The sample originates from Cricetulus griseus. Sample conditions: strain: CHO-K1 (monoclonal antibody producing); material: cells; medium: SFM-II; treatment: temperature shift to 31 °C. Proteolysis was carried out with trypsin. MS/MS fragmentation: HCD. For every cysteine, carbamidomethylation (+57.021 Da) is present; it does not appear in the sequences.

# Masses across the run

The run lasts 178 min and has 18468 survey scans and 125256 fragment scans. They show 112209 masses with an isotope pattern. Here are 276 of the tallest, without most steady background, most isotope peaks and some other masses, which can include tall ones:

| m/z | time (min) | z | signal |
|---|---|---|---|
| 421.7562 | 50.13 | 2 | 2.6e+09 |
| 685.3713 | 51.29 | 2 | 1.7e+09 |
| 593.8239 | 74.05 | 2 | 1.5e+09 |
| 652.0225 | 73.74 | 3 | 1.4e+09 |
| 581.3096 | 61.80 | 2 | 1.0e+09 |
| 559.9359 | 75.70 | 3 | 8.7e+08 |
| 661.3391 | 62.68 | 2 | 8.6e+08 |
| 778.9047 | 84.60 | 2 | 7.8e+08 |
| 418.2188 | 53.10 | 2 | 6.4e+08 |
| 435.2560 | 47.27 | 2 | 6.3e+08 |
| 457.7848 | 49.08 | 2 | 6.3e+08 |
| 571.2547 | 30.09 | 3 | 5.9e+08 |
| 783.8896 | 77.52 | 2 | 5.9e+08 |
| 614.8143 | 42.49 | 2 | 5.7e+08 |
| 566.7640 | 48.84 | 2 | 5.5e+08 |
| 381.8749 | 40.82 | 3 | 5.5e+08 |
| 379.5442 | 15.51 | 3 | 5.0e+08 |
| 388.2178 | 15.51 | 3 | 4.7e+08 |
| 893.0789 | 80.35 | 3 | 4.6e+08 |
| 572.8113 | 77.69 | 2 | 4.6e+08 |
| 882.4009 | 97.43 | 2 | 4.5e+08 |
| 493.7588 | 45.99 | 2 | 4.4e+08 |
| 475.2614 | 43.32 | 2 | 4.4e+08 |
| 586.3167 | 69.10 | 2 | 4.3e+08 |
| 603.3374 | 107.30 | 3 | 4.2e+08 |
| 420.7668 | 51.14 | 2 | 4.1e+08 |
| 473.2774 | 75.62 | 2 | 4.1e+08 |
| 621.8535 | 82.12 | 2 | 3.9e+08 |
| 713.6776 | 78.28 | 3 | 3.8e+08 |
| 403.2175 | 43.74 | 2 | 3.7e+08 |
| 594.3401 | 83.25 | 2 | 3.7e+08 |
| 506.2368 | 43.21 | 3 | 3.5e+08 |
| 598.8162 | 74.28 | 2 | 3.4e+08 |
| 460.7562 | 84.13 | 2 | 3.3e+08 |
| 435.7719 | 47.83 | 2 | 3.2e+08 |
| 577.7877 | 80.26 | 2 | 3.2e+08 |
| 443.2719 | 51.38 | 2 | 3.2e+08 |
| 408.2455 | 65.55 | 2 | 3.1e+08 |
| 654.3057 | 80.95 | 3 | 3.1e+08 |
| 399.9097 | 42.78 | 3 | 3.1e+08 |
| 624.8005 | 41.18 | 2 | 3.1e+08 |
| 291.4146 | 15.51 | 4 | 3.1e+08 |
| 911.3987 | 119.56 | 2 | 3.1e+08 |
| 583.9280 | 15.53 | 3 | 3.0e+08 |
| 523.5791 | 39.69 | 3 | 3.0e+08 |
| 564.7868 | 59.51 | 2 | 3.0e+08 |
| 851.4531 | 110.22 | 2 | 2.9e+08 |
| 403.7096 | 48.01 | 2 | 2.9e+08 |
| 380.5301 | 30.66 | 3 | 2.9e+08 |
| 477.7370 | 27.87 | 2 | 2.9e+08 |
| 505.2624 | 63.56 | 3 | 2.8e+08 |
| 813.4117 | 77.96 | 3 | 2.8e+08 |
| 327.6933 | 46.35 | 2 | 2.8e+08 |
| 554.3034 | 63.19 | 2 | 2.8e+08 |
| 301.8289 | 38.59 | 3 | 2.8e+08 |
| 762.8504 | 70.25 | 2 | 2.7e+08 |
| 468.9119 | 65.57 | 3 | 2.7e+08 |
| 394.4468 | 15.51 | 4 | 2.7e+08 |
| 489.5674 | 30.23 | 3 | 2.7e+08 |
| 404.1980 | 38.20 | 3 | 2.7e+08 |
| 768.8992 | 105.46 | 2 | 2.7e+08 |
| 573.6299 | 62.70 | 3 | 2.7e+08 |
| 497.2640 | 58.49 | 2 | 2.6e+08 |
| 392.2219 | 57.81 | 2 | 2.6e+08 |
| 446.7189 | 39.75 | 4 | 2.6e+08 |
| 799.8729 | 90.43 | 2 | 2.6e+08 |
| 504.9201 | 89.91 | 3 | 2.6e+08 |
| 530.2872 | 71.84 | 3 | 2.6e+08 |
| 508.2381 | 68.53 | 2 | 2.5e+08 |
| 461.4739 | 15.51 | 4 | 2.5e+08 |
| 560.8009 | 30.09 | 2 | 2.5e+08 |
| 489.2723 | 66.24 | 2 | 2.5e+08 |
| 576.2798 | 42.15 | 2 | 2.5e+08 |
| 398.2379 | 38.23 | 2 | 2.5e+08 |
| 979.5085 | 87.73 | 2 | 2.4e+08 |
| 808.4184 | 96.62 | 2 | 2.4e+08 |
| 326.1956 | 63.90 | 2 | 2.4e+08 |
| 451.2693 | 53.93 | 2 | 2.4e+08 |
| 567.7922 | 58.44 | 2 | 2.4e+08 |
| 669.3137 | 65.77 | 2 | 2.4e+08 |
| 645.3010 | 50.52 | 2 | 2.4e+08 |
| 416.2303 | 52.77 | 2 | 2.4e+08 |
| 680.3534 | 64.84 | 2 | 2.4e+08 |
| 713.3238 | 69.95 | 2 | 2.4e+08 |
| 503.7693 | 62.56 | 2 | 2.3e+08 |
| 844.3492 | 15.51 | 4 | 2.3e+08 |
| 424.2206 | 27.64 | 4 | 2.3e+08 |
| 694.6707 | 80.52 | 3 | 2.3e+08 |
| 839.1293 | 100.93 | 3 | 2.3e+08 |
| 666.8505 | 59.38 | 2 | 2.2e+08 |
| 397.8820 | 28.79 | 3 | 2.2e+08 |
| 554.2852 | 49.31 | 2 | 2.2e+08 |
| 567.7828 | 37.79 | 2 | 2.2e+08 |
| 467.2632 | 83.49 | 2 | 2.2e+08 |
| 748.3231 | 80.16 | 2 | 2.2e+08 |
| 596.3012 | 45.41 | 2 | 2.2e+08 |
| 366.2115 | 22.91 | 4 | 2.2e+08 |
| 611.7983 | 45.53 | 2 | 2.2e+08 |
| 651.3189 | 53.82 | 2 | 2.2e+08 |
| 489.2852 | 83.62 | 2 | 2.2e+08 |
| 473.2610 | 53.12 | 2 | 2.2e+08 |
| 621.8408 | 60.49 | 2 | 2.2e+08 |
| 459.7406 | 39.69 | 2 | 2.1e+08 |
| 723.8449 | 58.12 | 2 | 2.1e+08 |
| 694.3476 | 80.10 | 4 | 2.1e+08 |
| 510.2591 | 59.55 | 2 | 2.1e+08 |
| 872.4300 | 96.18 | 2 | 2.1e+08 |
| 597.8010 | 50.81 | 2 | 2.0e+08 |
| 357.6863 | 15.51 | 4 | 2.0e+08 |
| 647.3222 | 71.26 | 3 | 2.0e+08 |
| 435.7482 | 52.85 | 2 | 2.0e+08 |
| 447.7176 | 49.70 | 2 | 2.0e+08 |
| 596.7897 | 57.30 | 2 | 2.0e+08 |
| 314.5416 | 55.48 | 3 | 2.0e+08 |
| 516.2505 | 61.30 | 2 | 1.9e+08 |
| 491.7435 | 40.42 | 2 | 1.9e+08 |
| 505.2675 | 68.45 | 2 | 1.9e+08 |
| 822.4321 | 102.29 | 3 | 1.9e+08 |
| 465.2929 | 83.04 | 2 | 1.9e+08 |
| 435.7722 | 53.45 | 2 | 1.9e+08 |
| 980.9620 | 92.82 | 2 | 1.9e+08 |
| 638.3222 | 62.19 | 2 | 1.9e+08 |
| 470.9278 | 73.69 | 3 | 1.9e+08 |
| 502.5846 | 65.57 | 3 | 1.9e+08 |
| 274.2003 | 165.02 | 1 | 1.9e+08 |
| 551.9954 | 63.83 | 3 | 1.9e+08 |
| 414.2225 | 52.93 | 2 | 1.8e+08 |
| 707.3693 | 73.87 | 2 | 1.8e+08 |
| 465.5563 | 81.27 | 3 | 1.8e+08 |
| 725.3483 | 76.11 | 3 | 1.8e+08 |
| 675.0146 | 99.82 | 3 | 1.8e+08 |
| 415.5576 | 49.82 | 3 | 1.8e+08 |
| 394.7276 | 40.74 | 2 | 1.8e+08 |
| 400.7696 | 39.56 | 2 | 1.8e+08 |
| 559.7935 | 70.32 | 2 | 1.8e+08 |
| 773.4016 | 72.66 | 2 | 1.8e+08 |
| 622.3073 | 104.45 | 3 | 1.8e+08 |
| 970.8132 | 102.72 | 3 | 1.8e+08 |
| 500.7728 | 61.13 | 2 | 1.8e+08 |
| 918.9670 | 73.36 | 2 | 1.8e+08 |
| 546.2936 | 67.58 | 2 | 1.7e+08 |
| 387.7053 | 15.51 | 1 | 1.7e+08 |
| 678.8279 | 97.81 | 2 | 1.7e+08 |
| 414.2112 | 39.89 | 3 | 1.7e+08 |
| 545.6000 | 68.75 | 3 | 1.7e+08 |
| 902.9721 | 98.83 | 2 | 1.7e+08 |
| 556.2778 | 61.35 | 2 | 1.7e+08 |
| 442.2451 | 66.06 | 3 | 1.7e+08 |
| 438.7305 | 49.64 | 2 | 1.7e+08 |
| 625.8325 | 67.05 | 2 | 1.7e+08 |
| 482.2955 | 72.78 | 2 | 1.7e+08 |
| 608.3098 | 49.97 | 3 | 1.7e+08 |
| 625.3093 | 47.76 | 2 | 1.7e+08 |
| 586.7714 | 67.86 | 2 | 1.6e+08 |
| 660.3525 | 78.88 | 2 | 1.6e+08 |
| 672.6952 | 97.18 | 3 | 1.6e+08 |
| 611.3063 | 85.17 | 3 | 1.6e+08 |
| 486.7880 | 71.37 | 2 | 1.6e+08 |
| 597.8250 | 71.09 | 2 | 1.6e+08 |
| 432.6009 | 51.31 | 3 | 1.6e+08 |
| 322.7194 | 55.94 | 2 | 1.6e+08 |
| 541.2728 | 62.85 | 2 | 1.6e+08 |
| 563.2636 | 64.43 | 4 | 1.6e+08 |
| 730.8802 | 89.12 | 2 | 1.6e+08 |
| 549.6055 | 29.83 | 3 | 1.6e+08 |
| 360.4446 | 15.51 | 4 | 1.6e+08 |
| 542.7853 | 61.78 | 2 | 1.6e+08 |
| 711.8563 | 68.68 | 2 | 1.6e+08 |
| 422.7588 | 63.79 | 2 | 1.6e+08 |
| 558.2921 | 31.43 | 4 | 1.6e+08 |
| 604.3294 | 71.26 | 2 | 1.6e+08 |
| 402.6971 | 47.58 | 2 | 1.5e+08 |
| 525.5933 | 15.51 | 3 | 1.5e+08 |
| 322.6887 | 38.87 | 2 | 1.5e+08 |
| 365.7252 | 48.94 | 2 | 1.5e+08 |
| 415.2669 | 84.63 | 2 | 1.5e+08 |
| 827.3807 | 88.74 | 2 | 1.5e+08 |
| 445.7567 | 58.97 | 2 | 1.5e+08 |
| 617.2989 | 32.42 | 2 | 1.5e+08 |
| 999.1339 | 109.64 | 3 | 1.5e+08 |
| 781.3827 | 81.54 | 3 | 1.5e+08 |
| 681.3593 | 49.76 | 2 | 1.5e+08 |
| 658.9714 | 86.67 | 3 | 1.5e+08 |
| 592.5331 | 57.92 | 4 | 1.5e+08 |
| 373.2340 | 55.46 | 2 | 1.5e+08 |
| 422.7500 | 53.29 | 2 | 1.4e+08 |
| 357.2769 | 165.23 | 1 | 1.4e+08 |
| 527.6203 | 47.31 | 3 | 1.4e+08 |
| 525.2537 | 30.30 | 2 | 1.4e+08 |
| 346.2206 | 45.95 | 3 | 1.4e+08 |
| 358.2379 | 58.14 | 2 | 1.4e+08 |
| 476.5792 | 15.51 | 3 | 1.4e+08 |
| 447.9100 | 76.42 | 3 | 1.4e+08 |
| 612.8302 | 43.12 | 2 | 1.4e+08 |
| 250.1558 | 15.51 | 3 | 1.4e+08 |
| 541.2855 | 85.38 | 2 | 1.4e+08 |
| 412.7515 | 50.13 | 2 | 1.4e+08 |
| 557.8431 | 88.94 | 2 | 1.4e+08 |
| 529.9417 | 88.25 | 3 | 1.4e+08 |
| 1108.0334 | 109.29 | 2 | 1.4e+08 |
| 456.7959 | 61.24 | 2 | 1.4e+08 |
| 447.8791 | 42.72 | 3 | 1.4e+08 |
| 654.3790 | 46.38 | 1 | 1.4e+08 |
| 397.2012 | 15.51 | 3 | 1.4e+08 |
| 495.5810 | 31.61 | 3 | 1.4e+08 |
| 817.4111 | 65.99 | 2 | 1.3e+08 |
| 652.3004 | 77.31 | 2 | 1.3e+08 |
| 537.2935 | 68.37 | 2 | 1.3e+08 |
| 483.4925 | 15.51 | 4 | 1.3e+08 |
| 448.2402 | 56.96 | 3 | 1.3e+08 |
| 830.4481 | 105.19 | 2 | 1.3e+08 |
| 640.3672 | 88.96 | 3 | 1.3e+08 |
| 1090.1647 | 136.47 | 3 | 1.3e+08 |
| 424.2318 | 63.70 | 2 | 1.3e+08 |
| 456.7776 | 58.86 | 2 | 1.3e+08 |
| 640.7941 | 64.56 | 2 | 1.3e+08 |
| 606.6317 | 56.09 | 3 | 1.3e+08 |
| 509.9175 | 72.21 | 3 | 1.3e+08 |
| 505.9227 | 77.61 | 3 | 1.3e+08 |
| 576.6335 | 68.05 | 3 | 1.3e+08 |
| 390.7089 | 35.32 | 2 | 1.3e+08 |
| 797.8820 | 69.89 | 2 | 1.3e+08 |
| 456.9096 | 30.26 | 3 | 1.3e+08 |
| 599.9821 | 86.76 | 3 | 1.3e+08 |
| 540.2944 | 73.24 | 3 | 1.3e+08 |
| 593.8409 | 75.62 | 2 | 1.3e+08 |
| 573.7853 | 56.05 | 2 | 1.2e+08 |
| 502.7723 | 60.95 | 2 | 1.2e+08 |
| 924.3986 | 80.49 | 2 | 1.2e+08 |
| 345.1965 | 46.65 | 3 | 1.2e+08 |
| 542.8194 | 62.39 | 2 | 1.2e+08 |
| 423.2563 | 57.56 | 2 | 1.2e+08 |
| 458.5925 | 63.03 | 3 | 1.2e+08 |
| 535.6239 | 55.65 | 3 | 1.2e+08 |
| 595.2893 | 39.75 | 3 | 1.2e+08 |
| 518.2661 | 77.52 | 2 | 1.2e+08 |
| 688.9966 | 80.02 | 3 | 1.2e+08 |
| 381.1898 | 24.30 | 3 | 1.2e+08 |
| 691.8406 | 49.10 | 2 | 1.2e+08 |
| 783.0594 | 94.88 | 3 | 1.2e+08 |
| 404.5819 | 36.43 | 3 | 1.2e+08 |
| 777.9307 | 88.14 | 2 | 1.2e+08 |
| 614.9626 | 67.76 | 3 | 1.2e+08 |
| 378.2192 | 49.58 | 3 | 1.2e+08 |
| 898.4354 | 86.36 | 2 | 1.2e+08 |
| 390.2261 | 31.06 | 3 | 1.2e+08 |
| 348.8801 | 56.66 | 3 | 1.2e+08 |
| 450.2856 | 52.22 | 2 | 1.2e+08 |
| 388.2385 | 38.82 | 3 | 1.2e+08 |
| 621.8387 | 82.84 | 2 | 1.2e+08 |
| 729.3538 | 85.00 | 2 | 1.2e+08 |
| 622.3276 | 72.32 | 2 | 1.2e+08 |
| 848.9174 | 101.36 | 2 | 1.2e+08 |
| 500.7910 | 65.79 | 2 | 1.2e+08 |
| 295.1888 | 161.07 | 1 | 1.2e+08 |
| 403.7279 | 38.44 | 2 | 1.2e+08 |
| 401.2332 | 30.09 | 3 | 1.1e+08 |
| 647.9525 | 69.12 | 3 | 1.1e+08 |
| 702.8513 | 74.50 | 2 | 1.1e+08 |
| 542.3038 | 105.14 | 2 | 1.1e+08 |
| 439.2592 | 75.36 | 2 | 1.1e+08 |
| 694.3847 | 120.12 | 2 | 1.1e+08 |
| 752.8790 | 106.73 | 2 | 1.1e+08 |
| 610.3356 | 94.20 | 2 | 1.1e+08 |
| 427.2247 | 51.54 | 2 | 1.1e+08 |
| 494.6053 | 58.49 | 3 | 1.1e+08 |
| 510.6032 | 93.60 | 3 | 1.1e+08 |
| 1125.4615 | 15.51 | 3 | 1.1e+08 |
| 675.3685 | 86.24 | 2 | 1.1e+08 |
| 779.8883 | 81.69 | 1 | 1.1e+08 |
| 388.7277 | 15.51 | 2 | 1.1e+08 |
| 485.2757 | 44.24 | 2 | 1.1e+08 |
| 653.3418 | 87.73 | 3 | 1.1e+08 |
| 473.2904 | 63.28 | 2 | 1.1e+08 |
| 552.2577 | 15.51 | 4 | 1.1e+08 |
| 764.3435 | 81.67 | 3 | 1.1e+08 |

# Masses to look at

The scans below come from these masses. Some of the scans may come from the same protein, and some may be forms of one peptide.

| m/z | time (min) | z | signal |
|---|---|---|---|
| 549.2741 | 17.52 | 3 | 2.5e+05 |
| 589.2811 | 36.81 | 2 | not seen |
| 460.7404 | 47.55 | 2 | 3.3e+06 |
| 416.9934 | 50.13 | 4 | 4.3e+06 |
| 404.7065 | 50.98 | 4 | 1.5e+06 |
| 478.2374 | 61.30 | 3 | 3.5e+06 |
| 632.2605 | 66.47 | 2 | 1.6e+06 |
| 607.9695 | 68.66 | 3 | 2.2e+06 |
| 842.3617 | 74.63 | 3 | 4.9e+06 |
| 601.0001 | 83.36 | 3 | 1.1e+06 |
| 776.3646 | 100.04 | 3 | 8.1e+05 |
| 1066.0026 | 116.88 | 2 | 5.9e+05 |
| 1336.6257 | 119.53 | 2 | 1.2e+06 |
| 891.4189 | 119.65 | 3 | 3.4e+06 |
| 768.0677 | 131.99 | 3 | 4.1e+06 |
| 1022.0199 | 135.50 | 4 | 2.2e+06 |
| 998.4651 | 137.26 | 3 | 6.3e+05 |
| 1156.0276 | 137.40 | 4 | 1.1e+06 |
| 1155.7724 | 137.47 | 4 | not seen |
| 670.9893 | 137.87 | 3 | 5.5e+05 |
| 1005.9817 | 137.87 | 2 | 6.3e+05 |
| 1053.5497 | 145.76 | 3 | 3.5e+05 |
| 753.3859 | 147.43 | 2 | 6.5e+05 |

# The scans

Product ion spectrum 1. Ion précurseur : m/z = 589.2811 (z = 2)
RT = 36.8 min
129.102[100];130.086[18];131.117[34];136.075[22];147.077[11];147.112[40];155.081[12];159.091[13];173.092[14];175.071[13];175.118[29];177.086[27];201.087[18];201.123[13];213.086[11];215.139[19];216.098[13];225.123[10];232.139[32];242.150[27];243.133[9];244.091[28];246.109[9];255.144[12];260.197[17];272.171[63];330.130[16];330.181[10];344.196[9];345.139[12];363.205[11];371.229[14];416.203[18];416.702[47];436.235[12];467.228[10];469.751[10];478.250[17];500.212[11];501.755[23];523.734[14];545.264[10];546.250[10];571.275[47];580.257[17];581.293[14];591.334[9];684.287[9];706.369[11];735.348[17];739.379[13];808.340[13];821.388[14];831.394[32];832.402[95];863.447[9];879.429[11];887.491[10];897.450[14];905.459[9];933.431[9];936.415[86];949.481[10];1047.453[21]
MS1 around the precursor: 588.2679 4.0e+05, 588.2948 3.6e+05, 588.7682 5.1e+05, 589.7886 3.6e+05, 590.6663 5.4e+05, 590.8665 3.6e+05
Peptide: LQDDDIETTK
Conf.: 0.99
Source protein: Nuclear pore complex protein Nup85 (Nup85, A0A9J7GBW9)
Fragment assignments: y1-H2O at 129.102, y1-NH3 at 130.086, y1 at 147.112, b2-NH3 at 225.123, b2 at 242.150, y4 at 478.250, y9-H2O++ at 523.734, y5 at 591.334, y7 at 821.388, y8 at 936.415, y9-NH3 at 1047.453

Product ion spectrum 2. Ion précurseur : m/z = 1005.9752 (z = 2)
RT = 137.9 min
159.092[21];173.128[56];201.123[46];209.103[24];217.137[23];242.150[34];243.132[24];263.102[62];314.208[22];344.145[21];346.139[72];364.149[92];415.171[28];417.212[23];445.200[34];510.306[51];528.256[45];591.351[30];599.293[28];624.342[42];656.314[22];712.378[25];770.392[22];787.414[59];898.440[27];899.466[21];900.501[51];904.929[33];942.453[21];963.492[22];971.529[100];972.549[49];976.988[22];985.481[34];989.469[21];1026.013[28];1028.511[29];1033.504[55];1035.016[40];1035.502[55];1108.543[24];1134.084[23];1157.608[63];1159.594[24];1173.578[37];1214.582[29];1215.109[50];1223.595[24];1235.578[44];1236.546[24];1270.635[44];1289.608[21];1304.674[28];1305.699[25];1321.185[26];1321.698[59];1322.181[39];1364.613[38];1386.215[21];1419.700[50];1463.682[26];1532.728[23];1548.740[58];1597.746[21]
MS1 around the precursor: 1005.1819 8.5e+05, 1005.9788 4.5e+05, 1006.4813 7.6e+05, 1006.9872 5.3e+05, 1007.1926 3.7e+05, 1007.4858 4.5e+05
Peptide: FDTVEDFWALYNHIQL
Conf.: 0.99
Source protein: Eukaryotic translation initiation factor 4E (Eif4e, A0A9J7KDQ3)
Fragment assignments: immonium W at 159.092, y2-H2O at 242.150, y2-NH3 at 243.132, b2 at 263.102, int VED at 344.145, b3-H2O at 346.139, b3 at 364.149, int YNH at 415.171, y4 at 510.306, int LYNH at 528.256, y5 at 624.342, y6-NH3 at 770.392, y6 at 787.414, y7 at 900.501, y8 at 971.529, y9 at 1157.608, y10 at 1304.674, y11 at 1419.700, y12 at 1548.740

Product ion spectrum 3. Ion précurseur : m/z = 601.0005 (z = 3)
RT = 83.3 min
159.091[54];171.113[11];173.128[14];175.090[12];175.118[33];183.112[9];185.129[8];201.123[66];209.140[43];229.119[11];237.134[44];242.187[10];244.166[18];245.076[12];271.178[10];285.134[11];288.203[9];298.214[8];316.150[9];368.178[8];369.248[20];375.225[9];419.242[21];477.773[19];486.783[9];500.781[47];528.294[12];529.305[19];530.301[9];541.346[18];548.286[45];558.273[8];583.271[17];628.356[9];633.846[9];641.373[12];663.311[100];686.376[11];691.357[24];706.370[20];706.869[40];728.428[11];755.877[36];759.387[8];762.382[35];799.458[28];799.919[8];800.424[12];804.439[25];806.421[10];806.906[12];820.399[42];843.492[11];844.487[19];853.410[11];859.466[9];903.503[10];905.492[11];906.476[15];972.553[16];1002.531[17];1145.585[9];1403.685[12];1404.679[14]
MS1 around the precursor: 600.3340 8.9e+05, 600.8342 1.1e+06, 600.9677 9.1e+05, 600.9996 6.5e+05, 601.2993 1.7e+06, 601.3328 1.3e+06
Peptide: IKLETVDPTYIFHPK
Conf.: 0.90
Source protein: Ubiquitin conjugation factor E4 (Ube4b, A0A9J7GMX7)
Fragment assignments: b2 at 242.187, y2 at 244.166, y4 at 528.294, b11-H2O++ at 628.356, y5 at 641.373, b7 at 799.458, y6 at 804.439, y7 at 905.492, y8 at 1002.531

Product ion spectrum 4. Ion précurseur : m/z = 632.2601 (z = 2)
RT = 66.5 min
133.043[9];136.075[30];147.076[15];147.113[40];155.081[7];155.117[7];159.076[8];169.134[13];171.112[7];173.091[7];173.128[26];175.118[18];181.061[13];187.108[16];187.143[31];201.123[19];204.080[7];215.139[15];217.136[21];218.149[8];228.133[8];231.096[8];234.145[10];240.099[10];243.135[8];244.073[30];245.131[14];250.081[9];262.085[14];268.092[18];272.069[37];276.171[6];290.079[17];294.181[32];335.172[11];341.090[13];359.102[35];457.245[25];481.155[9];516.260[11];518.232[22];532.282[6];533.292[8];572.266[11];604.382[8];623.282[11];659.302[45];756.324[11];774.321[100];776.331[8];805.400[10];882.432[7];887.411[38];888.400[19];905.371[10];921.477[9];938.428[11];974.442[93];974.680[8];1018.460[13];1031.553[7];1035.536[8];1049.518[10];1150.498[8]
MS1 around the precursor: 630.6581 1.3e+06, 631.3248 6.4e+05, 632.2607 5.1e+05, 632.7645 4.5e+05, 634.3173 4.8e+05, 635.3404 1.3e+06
Peptide: ECSLDSDYFK
Conf.: 0.99
Source protein: Ubiquitin conjugation factor E4 (Ube4b, A0A9J7GMX7)
Fragment assignments: immonium C(cam) at 133.043, immonium Y at 136.075, y1 at 147.113, int SL-CO at 173.128, int SL at 201.123, a2 at 262.085, b2-H2O at 272.069, y2-H2O at 276.171, b2 at 290.079, y2 at 294.181, b3-H2O at 359.102, y3 at 457.245, int DSDY at 481.155, y4 at 572.266, y5 at 659.302, y6-H2O at 756.324, y6 at 774.321, y7 at 887.411, y8 at 974.442

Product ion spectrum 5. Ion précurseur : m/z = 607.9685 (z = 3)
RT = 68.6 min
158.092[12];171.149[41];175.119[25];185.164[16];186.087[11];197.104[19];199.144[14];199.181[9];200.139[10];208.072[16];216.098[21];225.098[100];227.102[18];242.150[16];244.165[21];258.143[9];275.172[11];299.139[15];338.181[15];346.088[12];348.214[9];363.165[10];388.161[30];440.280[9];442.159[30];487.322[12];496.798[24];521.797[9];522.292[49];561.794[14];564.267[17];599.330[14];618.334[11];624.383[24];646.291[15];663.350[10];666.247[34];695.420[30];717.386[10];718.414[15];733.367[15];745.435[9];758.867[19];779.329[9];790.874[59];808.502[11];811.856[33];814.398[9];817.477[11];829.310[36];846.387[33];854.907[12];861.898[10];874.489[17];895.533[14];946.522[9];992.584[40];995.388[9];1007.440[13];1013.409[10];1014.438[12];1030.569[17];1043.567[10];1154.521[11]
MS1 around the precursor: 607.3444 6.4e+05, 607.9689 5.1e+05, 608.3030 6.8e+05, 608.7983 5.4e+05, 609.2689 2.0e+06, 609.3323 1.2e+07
Peptide: LQDDDIETTKVEM(ox)LR
Conf.: 0.99
Source protein: Nuclear pore complex protein Nup85 (Nup85, A0A9J7GBW9)
Fragment assignments: y1-NH3 at 158.092, y1 at 175.119, b2 at 242.150, y9++ at 561.794, y10++ at 618.334, y5 at 663.350, y12++ at 733.367, y13++ at 790.874, y14-NH3++ at 846.387, y14++ at 854.907, y7-H2O at 874.489

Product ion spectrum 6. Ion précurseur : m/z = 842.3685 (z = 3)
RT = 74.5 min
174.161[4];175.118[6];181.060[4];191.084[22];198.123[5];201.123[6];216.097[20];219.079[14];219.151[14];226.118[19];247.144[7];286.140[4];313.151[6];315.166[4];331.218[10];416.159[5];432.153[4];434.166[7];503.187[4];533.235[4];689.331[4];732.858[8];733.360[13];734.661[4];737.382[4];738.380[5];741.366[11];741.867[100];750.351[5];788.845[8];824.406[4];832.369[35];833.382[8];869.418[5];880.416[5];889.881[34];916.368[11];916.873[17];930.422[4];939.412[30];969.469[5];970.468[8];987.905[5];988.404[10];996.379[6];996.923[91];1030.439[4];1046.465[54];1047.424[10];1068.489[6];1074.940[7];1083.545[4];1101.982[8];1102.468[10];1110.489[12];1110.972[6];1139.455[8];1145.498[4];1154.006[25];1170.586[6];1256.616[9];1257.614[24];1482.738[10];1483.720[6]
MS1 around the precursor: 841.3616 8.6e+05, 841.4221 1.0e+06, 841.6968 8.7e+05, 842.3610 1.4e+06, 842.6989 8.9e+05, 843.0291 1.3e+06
Peptide: SMSQVDVDSGIENMEVDENDRR
Conf.: 0.99
Source protein: Ubiquitin conjugation factor E4 (Ube4b, A0A9J7GMX7)
Fragment assignments: y1 at 175.118, a2 at 191.084, int SQ at 216.097, b2 at 219.079, int SQV at 315.166, y2 at 331.218, b4-H2O at 416.159, b4 at 434.166, b5 at 533.235, y5 at 689.331, y13++ at 788.845, y14++ at 832.369, y15++ at 889.881, y16-H2O++ at 930.422, y16++ at 939.412, b10-H2O at 988.404, y17++ at 996.923, y18++ at 1046.465, y19-NH3++ at 1101.982, b11-NH3 at 1102.468, y19++ at 1110.489, y9-H2O at 1145.498, y20++ at 1154.006

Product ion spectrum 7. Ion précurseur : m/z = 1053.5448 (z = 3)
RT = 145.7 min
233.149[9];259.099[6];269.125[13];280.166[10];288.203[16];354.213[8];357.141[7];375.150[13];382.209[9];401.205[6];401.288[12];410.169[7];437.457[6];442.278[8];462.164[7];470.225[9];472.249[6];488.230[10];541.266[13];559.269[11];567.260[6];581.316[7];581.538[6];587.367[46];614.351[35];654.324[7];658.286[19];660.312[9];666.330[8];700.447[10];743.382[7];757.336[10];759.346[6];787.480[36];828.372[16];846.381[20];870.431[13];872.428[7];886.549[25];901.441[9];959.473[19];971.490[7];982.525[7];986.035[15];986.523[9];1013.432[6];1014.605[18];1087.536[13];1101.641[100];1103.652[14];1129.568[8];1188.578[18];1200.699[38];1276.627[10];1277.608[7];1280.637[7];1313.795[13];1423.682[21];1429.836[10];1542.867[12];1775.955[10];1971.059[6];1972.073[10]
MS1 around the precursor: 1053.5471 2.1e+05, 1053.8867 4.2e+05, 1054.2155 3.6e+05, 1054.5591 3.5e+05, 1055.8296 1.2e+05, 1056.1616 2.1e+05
Peptide: SATDIASEALQTPVTMNDLVSQVSIWLLR
Conf.: 0.99
Source protein: UDP-glucuronosyltransferase (LOC100755423, G3IET7)
Fragment assignments: y2 at 288.203, b4-H2O at 357.141, b4 at 375.150, y3 at 401.288, int TMND at 462.164, b5-H2O at 470.225, b5 at 488.230, b6-H2O at 541.266, b6 at 559.269, y4 at 587.367, int PVTMND at 658.286, y5 at 700.447, b8-H2O at 757.336, y6 at 787.480, b9-H2O at 828.372, b9 at 846.381, y7 at 886.549, b10 at 959.473, y17++ at 986.035, y8 at 1014.605, b11 at 1087.536, y9 at 1101.641, b12 at 1188.578, y10 at 1200.699, y11 at 1313.795, y13 at 1542.867, y17 at 1971.059, y17 13C at 1972.073

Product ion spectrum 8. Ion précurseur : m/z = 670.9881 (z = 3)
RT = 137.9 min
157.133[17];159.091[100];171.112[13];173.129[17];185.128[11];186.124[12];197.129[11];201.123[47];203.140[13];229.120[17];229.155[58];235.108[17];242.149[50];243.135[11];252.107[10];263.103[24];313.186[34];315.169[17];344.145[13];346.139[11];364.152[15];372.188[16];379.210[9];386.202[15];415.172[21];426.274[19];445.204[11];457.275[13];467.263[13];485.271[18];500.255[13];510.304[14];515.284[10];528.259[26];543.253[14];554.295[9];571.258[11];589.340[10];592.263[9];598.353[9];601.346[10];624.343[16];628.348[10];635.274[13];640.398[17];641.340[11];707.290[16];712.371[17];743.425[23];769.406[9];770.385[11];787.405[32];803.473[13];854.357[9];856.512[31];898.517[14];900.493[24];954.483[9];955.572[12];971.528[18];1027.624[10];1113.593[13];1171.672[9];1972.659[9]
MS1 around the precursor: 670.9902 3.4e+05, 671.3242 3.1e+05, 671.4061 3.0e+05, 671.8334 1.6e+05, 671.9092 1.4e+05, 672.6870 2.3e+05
Same neutral mass as scan 2, in a different charge state and at about the same time. Shared peaks include that scan's b2, b3, y4, y5, y6, y7 and y8.
Peptide: FDTVEDFWALYNHIQL
Conf.: 0.99
Source protein: Eukaryotic translation initiation factor 4E (Eif4e, A0A9J7KDQ3)
Fragment assignments: immonium W at 159.091, a2 at 235.108, y2-H2O at 242.149, y2-NH3 at 243.135, b2 at 263.103, int VED at 344.145, b3-H2O at 346.139, b3 at 364.152, int HIQ at 379.210, int YNH at 415.172, b4-H2O at 445.204, y4 at 510.304, int LYNH at 528.259, b5 at 592.263, y5 at 624.343, b6 at 707.290, y6-NH3 at 770.385, y6 at 787.405, b7 at 854.357, y7 at 900.493, y8 at 971.528

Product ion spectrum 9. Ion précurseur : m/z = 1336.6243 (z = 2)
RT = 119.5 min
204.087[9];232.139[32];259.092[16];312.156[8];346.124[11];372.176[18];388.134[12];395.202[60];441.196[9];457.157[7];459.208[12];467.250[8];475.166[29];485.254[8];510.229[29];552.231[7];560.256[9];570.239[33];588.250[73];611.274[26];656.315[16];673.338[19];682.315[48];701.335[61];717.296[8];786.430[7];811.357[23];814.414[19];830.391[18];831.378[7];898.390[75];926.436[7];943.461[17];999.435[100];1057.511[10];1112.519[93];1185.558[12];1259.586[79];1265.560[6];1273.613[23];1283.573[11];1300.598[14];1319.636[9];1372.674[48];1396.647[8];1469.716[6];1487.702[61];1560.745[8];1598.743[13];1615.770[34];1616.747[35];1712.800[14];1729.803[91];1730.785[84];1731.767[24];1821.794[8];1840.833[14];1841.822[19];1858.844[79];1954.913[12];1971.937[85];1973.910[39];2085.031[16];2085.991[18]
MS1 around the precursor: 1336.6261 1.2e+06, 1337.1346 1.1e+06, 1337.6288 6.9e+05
Peptide: LSEEEILENQDLFLTSEATDYGR
Conf.: 0.99
Source protein: Reticulocalbin-2 (Rcn2, A0A8C2MB73)
Fragment assignments: y2 at 232.139, int EE at 259.092, b3-H2O at 312.156, int SEE at 346.124, int EEI at 372.176, int EEE at 388.134, y3 at 395.202, b4-H2O at 441.196, b4 at 459.208, int SEEE at 475.166, y4 at 510.229, a5 at 560.256, b5-H2O at 570.239, b5 at 588.250, y5 at 611.274, a6 at 673.338, y6 at 682.315, b6 at 701.335, y7 at 811.357, b7 at 814.414, y8 at 898.390, b8 at 943.461, y9 at 999.435, b9 at 1057.511, y10 at 1112.519, b10 at 1185.558, y11 at 1259.586, b11-NH3 at 1283.573, b11 at 1300.598, y12 at 1372.674, b12-NH3 at 1396.647, y13 at 1487.702, b13 at 1560.745, y14-NH3 at 1598.743, y14 at 1615.770, y15 at 1729.803, y16-H2O at 1840.833, y16-NH3 at 1841.822, y16 at 1858.844, y17-NH3 at 1954.913, y17 at 1971.937, b17-NH3 at 1973.910, y18 at 2085.031

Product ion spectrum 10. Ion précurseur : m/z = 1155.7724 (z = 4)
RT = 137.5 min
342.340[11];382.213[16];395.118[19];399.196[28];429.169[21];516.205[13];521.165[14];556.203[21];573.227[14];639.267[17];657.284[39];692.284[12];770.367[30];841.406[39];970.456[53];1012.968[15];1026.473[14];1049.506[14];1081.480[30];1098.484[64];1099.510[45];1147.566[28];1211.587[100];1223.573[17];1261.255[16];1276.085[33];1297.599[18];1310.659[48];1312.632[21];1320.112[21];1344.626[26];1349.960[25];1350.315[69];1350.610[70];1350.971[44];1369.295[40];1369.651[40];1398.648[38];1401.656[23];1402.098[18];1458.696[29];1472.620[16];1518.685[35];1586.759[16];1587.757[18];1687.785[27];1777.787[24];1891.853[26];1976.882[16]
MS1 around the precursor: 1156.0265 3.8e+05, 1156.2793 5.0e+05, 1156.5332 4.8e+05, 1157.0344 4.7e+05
Peptide: ANQDSGPGLNLEEFIAFEHPEEVDYMTEFVIQEALEEHDK
Conf.: 0.90
Source protein: Reticulocalbin-2 (Rcn2, A0A8C2MB73)
Fragment assignments: y3 at 399.196, b4 at 429.169, b5 at 516.205, b6-NH3 at 556.203, b6 at 573.227, y5-H2O at 639.267, y5 at 657.284, y6 at 770.367, y7 at 841.406, y8 at 970.456, b19-H2O++ at 1026.473, b11-H2O at 1049.506, y9-NH3 at 1081.480, y10 at 1211.587, y21++ at 1276.085, y11 at 1310.659, b24++ at 1320.112, y22++ at 1344.626, y34+++ at 1349.960, b25++ at 1401.656, y13 at 1586.759, y13 13C at 1587.757, y14 at 1687.785

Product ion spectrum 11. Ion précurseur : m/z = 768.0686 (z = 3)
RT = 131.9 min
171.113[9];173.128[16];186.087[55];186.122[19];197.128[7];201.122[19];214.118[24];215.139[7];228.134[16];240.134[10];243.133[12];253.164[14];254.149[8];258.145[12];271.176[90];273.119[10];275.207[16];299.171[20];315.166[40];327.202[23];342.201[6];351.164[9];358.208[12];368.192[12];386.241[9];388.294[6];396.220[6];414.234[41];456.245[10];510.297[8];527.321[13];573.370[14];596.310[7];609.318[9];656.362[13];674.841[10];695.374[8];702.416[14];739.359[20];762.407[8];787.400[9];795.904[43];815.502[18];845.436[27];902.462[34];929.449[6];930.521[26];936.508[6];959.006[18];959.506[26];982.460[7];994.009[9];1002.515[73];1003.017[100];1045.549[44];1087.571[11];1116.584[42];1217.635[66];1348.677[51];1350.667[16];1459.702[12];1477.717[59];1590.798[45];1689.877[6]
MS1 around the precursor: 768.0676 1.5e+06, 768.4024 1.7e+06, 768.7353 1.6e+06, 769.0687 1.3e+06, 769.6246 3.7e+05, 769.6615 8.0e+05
Peptide: GAGISLNVLEMTADDLENALKK
Conf.: 0.99
Source protein: UDP-glucuronosyltransferase (LOC100755423, G3IET7)
Fragment assignments: int GI at 171.113, int IS-CO at 173.128, b3 at 186.087, int NV-CO at 186.122, int IS at 201.122, int NV at 214.118, int LE-CO at 215.139, int LN at 228.134, int GIS-H2O at 240.134, int LE at 243.133, int GIS at 258.145, a4 at 271.176, y2 at 275.207, b4 at 299.171, int SLN at 315.166, int LNV at 327.202, int VLE at 342.201, b5-H2O at 368.192, y3 at 388.294, int SLNV at 414.234, int NVLE at 456.245, y5 at 573.370, b7-NH3 at 596.310, y11++ at 609.318, y12++ at 674.841, b8-NH3 at 695.374, y6 at 702.416, y13++ at 739.359, y14-NH3++ at 787.400, y14++ at 795.904, y7 at 815.502, y15++ at 845.436, y16++ at 902.462, y8 at 930.521, b10-H2O at 936.508, y17++ at 959.006, y17++ 13C at 959.506, y18-NH3++ at 994.009, y18++ at 1002.515, y18++ 13C at 1003.017, y9 at 1045.549, y20++ at 1087.571, y10 at 1116.584, y11 at 1217.635, y12 at 1348.677, y13-H2O at 1459.702, y13 at 1477.717, y14 at 1590.798, y15 at 1689.877

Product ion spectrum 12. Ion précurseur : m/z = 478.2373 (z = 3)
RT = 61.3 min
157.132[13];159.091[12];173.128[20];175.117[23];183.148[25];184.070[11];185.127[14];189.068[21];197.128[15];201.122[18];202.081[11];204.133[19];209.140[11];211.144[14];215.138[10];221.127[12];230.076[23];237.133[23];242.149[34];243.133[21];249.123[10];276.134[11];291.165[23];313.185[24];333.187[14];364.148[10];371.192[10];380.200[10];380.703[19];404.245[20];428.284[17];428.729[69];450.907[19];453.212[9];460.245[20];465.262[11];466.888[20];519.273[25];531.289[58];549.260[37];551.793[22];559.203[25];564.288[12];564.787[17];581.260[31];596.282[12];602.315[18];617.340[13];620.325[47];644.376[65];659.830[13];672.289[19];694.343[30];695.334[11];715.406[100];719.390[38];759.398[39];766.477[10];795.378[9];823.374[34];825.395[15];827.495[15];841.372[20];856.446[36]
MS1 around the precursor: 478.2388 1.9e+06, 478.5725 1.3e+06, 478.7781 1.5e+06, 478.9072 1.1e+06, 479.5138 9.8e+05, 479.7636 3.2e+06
Peptide: NDTFVHVTDLSGK
Conf.: 0.99
Source protein: Small ribosomal subunit protein uS11 (RPS14, P62265)
Fragment assignments: a2 at 202.081, y2 at 204.133, b2 at 230.076, y3 at 291.165, int DTF at 364.148, y4 at 404.245, y8++ at 428.729, y5 at 519.273, y10++ at 551.793, y11++ at 602.315, y6 at 620.325, y12++ at 659.830, y7 at 719.390, b7-H2O at 795.378, y8 at 856.446

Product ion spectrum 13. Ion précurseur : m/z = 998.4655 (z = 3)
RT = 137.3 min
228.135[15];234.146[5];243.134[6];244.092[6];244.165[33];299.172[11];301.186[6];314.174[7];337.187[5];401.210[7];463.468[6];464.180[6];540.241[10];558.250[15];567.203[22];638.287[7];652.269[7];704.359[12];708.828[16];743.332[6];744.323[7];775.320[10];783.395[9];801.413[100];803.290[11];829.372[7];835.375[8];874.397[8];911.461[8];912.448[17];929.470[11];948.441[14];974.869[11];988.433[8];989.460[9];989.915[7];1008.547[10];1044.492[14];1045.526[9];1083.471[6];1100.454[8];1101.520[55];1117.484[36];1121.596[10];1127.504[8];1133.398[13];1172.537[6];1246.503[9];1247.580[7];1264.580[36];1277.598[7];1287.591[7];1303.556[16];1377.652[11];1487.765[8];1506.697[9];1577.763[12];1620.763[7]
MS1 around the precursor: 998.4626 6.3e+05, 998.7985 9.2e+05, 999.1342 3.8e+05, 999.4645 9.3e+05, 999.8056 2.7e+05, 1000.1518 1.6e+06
Peptide: INATMEDVNEWLAELYGDQPPFSEPK
Conf.: 0.99
Source protein: Ubiquitin conjugation factor E4 (Ube4b, A0A9J7GMX7)
Fragment assignments: b2 at 228.135, int EL at 243.134, int NE at 244.092, y2 at 244.165, b3 at 299.172, y7++ at 401.210, int PPFSE at 558.250, y6 at 704.359, b7 at 775.320, y7-H2O at 783.395, y7 at 801.413, b8 at 874.397, y8-H2O at 911.461, y8-NH3 at 912.448, y8 at 929.470, b9 at 988.433, y9 at 1044.492, b10-NH3 at 1100.454, y10 at 1101.520, b10 at 1117.484, y11 at 1264.580, b11 at 1303.556, y12 at 1377.652, y13 at 1506.697, y14 at 1577.763

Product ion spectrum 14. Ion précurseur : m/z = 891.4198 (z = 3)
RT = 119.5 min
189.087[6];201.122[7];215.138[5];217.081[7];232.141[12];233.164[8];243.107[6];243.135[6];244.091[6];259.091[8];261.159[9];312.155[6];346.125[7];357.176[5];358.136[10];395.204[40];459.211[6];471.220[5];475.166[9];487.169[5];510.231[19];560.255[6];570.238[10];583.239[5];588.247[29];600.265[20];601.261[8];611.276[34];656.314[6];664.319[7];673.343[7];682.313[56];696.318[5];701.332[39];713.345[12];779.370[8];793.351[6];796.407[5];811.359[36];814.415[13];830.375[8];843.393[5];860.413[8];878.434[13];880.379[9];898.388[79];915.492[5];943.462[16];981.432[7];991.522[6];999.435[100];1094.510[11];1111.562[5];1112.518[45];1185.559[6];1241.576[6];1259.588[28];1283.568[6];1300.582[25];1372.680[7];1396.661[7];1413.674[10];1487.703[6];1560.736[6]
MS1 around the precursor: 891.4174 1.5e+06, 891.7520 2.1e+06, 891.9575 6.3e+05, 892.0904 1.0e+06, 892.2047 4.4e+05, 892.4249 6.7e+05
The same neutral mass as scan 9, at another charge and at about the same time. Recurring here: that scan's y6, y7, y8, y9, y10, y11, y12 and y13.
Peptide: LSEEEILENQDLFLTSEATDYGR
Conf.: 0.99
Source protein: Reticulocalbin-2 (Rcn2, A0A8C2MB73)
Fragment assignments: int TS at 189.087, b2 at 201.122, int LT at 215.138, int SE at 217.081, y2 at 232.141, int LF-CO at 233.164, int NQ at 243.107, int EI at 243.135, int EN at 244.091, int EE at 259.091, int LF at 261.159, b3-H2O at 312.155, int SEE at 346.125, int LEN at 357.176, int NQD at 358.136, y3 at 395.204, b4 at 459.211, int NQDL at 471.220, int SEEE at 475.166, y4 at 510.231, a5 at 560.255, b5-H2O at 570.238, b5 at 588.247, y5 at 611.276, a6 at 673.343, y6 at 682.313, b6 at 701.332, y7-H2O at 793.351, b7-H2O at 796.407, y7 at 811.359, b7 at 814.415, y8-H2O at 880.379, y8 at 898.388, b8 at 943.462, y9-H2O at 981.432, y9 at 999.435, y10-H2O at 1094.510, y10 at 1112.518, b10 at 1185.559, y11-H2O at 1241.576, y11 at 1259.588, b11-NH3 at 1283.568, b11 at 1300.582, y12 at 1372.680, b12-NH3 at 1396.661, b12 at 1413.674, y13 at 1487.703, b13 at 1560.736

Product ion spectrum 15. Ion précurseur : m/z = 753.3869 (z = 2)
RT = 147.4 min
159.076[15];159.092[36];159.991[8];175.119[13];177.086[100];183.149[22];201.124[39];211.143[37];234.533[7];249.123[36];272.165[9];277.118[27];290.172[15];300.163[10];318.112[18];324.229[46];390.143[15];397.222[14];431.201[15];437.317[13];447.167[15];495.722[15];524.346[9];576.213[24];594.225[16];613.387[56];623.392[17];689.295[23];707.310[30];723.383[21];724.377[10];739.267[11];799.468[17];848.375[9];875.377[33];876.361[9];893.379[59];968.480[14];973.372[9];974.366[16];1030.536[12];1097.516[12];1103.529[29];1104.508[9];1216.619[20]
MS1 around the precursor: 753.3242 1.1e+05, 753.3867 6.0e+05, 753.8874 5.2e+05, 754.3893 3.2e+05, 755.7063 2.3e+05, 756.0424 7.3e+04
Peptide: EFMGELWPLLLSA
Conf.: 0.99
Source protein: Serine/arginine repetitive matrix protein 1 (Srrm1, A0A8C2M3Y0)
Fragment assignments: y2-H2O at 159.076, immonium W at 159.092, y2 at 177.086, int PL-CO at 183.149, int LS at 201.124, int PL at 211.143, a2 at 249.123, y3-H2O at 272.165, b2 at 277.118, y3 at 290.172, int MGE at 318.112, int PLL at 324.229, b3-H2O at 390.143, int LWP at 397.222, b4-H2O at 447.167, int PLLLS at 524.346, b5-H2O at 576.213, b5 at 594.225, y6 at 613.387, b6-H2O at 689.295, b6 at 707.310, y7 at 799.468, b7-H2O at 875.377, b7 at 893.379, b9 at 1103.529, b10 at 1216.619

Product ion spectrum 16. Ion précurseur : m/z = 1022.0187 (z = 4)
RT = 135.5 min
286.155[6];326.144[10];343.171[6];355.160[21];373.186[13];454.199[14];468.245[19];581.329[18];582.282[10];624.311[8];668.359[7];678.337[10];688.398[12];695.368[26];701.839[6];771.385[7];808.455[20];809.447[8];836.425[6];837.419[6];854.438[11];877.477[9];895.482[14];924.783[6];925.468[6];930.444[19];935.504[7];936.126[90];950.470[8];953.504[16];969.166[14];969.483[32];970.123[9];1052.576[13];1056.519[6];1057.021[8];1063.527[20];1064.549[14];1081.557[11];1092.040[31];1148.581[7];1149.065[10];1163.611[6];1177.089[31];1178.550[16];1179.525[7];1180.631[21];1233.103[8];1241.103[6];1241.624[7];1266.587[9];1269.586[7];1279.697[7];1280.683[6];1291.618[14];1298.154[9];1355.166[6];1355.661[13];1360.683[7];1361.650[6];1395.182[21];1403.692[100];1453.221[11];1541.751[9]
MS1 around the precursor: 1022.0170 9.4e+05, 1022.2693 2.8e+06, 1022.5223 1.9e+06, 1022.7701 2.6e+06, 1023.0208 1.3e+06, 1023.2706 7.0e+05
Peptide: LNPQELLSWVVPNNQGIAQEEALHLIDEMDLNADKK
Conf.: 0.99
Source protein: Reticulocalbin-2 (Rcn2, A0A8C2MB73)
Fragment assignments: int WV at 286.155, int PNN at 326.144, int PQE at 355.160, int SWV at 373.186, int PQEL at 468.245, int PQELL at 581.329, b5 at 582.282, int PNNQGI at 624.311, int PQELLS at 668.359, b6-NH3 at 678.337, y6 at 688.398, b6 at 695.368, y13++ at 771.385, b7 at 808.455, y15-H2O++ at 854.438, b8-H2O at 877.477, b8 at 895.482, y25+++ at 936.126, y26+++ at 969.166, y18++ at 1056.519, y18++ 13C at 1057.021, y9 at 1063.527, b9-NH3 at 1064.549, b9 at 1081.557, y19++ at 1092.040, y20++ at 1148.581, b10-NH3 at 1163.611, y21++ at 1177.089, y10 at 1178.550, b10 at 1180.631, y22++ at 1241.103, b11 at 1279.697, y11 at 1291.618, y23++ at 1298.154, y24++ at 1355.166, y24++ 13C at 1355.661, y25-NH3++ at 1395.182, y25++ at 1403.692, y26++ at 1453.221, y13 at 1541.751

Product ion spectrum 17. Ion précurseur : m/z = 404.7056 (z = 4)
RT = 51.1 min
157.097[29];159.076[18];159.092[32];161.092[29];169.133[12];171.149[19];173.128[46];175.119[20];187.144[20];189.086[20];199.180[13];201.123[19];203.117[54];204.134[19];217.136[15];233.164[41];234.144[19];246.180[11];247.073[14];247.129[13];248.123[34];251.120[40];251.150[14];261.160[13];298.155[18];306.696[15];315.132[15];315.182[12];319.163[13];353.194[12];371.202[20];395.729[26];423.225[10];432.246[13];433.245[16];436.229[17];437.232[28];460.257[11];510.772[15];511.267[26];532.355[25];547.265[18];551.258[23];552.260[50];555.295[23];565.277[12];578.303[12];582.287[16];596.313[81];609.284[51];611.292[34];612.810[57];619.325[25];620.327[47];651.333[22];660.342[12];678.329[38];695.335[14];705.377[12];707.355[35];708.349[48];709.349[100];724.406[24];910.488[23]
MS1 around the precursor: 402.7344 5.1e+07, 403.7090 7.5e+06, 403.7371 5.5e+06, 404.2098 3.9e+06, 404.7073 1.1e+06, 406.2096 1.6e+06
Peptide: IFMDAQWKPQHSK
Conf.: 0.99
Source protein: UDP-glucuronosyltransferase (LOC100755423, G3IET7)
Fragment assignments: immonium W at 159.092, a2 at 233.164, y2 at 234.144, b2 at 261.160, int DAQ at 315.132, y3-H2O at 353.194, y3 at 371.202, y8-H2O++ at 510.772, y8-NH3++ at 511.267, y9++ at 555.295, y5-H2O at 578.303, y5 at 596.313, y10++ at 612.810, y11++ at 678.329, y6 at 724.406, y7 at 910.488

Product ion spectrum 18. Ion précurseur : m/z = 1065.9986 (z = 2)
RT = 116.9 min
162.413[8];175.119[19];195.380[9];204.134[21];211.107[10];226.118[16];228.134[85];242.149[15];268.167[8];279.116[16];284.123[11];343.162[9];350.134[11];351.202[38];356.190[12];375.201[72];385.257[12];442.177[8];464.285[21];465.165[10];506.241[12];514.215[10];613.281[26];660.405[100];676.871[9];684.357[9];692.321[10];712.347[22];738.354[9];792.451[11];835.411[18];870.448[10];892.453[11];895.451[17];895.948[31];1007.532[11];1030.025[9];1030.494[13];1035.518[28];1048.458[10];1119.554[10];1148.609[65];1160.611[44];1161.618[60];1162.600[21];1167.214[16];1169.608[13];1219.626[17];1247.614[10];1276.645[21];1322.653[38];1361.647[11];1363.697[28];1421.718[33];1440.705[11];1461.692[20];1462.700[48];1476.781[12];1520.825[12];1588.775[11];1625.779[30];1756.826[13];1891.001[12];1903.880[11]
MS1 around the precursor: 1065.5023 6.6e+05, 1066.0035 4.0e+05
Peptide: VQFMYGEDPSNAMPVIFGK via the M+1 peak
Conf.: 0.40
Source protein: Dedicator of cytokinesis 7 (Dock7, A0A8C2MF64), if the peptide is right
Fragment assignments: y2 at 204.134, b2-NH3 at 211.107, b2 at 228.134, int YGE at 350.134, y3 at 351.202, b3 at 375.201, int FMY at 442.177, y4 at 464.285, b4 at 506.241, y6 at 660.405, y11 at 1160.611, y11 13C at 1161.618, y14 at 1461.692, y14 13C at 1462.700

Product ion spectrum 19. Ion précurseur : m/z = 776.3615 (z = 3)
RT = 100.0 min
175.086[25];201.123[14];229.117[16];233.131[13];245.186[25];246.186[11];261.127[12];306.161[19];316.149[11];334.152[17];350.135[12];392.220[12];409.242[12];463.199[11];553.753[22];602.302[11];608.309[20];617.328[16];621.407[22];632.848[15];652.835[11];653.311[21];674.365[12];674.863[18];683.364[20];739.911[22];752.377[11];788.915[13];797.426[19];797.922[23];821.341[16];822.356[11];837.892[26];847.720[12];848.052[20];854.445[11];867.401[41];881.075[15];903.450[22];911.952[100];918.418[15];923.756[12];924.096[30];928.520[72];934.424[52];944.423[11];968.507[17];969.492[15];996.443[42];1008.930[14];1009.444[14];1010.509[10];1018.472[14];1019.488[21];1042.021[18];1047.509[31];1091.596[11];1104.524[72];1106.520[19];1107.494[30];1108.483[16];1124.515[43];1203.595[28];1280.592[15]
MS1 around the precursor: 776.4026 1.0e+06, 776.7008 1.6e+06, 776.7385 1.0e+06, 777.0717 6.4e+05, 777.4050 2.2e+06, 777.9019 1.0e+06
Peptide: ADYDREALLGVQEDVDEYVK
Conf.: 0.90
Source protein: Reticulocalbin-2 (Rcn2, A0A8C2MB73)
Fragment assignments: y2 at 246.186, b3 at 350.135, y3-NH3 at 392.220, y3 at 409.242, y9-H2O++ at 553.753, b11++ at 602.302, y5 at 653.311, y6 at 752.377, b7 at 821.341, b15++ at 837.892, y7 at 867.401, b8 at 934.424, y8 at 996.443, b9 at 1047.509, b10 at 1104.524, y9-NH3 at 1107.494, y9 at 1124.515, b11 at 1203.595, y11 at 1280.592

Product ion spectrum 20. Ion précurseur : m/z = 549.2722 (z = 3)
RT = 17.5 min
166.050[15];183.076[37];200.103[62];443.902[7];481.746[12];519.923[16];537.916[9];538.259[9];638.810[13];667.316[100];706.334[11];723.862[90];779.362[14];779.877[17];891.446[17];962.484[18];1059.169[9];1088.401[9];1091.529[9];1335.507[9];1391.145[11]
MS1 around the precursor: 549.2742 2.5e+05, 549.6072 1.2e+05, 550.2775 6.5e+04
Peptide: AQIGGQEAGKSEQSGAK
Conf.: 0.90
Source protein: Heat shock protein beta-1 (Hspb1, A0A8C2QII0)
Fragment assignments: b2-NH3 at 183.076, b2 at 200.103, y10++ at 481.746, b6-NH3 at 538.259, y13++ at 638.810, y14++ at 667.316, y7 at 706.334, y15++ at 723.862, y9 at 891.446, y10 at 962.484, y11 at 1091.529

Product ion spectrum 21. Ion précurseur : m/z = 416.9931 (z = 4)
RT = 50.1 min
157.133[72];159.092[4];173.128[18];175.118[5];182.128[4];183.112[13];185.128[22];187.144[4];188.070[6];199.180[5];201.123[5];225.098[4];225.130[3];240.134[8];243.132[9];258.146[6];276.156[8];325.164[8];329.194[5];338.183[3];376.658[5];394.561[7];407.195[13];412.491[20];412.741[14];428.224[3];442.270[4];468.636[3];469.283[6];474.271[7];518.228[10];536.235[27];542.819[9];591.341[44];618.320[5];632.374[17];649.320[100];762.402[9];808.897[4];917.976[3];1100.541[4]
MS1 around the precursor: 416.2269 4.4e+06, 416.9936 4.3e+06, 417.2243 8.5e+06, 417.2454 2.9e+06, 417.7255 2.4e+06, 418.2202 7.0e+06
Peptide: QVQKPFLRPELGPR
Conf.: 0.99
Source protein: Ubiquitin conjugation factor E4 (Ube4b, A0A9J7GMX7)
Fragment assignments: y1 at 175.118, y3 at 329.194, b3-H2O at 338.183, y10+++ at 394.561, precursor-H2O++++ at 412.491, y7++ at 412.741, y4 at 442.270, y8++ at 469.283, y9++ at 542.819, y10++ at 591.341

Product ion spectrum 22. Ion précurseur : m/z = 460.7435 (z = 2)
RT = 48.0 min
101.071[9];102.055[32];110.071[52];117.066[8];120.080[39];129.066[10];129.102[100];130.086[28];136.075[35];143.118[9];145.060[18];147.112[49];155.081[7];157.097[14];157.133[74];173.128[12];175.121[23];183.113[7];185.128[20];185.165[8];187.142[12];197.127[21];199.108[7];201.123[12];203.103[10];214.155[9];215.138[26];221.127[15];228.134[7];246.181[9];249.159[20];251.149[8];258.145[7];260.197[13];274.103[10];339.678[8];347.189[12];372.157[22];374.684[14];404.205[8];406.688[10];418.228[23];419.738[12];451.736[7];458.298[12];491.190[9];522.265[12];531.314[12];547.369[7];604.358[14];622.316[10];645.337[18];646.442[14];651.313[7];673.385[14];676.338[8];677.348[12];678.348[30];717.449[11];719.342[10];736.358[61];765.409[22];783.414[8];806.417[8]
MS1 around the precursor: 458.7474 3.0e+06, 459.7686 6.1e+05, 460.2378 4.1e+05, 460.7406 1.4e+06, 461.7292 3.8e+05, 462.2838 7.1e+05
Peptide: EIM(ox)IAAEK
Conf.: 0.90
Source protein: Cytochrome c oxidase subunit 5B, mitochondrial (LOC100768321, G3H1Q7)
Fragment assignments: a1 at 102.055, y1-H2O at 129.102, y1-NH3 at 130.086, y1 at 147.112, a2 at 215.138, y2-H2O at 258.145, y6++ at 339.678, y3 at 347.189, b3-H2O at 372.157, y4 at 418.228, precursor-H2O++ at 451.736, y5 at 531.314, y6 at 678.348

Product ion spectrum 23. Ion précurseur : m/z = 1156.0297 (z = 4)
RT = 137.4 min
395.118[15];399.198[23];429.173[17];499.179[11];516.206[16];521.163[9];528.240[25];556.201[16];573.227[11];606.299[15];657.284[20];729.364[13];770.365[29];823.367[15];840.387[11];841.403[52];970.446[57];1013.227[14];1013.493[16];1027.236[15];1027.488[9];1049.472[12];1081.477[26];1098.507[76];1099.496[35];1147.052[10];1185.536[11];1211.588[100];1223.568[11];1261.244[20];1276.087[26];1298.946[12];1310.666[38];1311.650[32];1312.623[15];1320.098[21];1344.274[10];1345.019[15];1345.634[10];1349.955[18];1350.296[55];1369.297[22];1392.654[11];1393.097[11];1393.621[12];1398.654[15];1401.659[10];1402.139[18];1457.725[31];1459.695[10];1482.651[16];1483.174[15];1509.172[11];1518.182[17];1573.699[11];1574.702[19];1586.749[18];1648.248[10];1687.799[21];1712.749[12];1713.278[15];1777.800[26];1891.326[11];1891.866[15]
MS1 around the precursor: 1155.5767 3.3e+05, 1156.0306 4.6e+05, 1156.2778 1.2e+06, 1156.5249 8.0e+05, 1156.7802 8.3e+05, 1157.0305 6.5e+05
Peptide: ANQDSGPGLNLEEFIAFEHPEEVDYMTEFVIQEALEEHDK via the M+1 peak
Conf.: 0.85
Source protein: Reticulocalbin-2 (Rcn2, A0A8C2MB73)
Fragment assignments: y3 at 399.198, b4 at 429.173, b5-NH3 at 499.179, b5 at 516.206, y4 at 528.240, b6-NH3 at 556.201, b6 at 573.227, y10++ at 606.299, y5 at 657.284, y12++ at 729.364, y6 at 770.365, b9-NH3 at 823.367, b9 at 840.387, y7 at 841.403, y8 at 970.446, y9-NH3 at 1081.477, y9 at 1098.507, y10 at 1211.588, y21++ at 1276.087, y11 at 1310.666, b24++ at 1320.098, y34+++ at 1349.955, y34+++ 13C at 1350.296, b25-NH3++ at 1393.097, y12 at 1457.725, y24++ at 1482.651, b27-NH3++ at 1509.172, y25++ at 1518.182, b28-NH3++ at 1573.699, y26++ at 1574.702, y13 at 1586.749, y27++ at 1648.248, y14 at 1687.799

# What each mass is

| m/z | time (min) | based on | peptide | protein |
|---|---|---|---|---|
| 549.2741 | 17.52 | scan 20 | AQIGGQEAGKSEQSGAK | Hspb1 |
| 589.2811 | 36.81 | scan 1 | LQDDDIETTK | Nup85 |
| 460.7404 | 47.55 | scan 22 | EIM(ox)IAAEK | Cytochrome c oxidase subunit 5B, mitochondrial (G3H1Q7) |
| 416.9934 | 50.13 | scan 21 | QVQKPFLRPELGPR | Ube4b |
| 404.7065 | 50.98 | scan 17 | IFMDAQWKPQHSK | UDP-glucuronosyltransferase (G3IET7) |
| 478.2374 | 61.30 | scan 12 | NDTFVHVTDLSGK | RPS14 |
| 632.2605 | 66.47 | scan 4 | ECSLDSDYFK | Ube4b |
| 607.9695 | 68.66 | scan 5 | LQDDDIETTKVEM(ox)LR | Nup85 |
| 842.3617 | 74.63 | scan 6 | SMSQVDVDSGIENMEVDENDRR | Ube4b |
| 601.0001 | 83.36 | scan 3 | IKLETVDPTYIFHPK | Ube4b |
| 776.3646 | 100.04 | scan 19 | ADYDREALLGVQEDVDEYVK | Rcn2 |
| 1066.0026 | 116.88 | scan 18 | VQFMYGEDPSNAMPVIFGK via the M+1 peak (only a guess) | Dock7, if the peptide is right |
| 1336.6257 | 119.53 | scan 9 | LSEEEILENQDLFLTSEATDYGR | Rcn2 |
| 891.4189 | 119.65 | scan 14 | LSEEEILENQDLFLTSEATDYGR | Rcn2 |
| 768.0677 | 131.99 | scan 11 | GAGISLNVLEMTADDLENALKK | UDP-glucuronosyltransferase (G3IET7) |
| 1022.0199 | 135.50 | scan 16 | LNPQELLSWVVPNNQGIAQEEALHLIDEMDLNADKK | Rcn2 |
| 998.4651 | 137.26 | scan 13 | INATMEDVNEWLAELYGDQPPFSEPK | Ube4b |
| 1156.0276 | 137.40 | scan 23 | ANQDSGPGLNLEEFIAFEHPEEVDYMTEFVIQEALEEHDK via the M+1 peak | Rcn2 |
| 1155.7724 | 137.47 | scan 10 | ANQDSGPGLNLEEFIAFEHPEEVDYMTEFVIQEALEEHDK | Rcn2 |
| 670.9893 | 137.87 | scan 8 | FDTVEDFWALYNHIQL | Eif4e |
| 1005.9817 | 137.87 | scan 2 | FDTVEDFWALYNHIQL | Eif4e |
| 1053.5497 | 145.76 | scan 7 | SATDIASEALQTPVTMNDLVSQVSIWLLR | UDP-glucuronosyltransferase (G3IET7) |
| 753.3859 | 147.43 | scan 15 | EFMGELWPLLLSA | Srrm1 |

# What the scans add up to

- Scans 1 and 5: 2 peptides of Nuclear pore complex protein Nup85 (Nup85, A0A9J7GBW9). These scans cover residues 623-637 of its 657 residues.
- Scans 3, 4, 6, 13 and 21: 5 peptides of Ubiquitin conjugation factor E4 (Ube4b, A0A9J7GMX7). These scans cover residues 116-137, 638-647, 806-820, 832-857 and 1208-1221 of its 1407 residues.
- Scans 7, 11 and 17: 3 peptides of UDP-glucuronosyltransferase (LOC100755423, G3IET7). These scans cover residues 92-104, 231-259 and 410-431 of its 535 residues.
- Scans 9, 10, 14, 16, 19 and 23: 4 peptides of Reticulocalbin-2 (Rcn2, A0A8C2MB73). These scans cover residues 72-91, 196-235 and 282-340 of its 352 residues.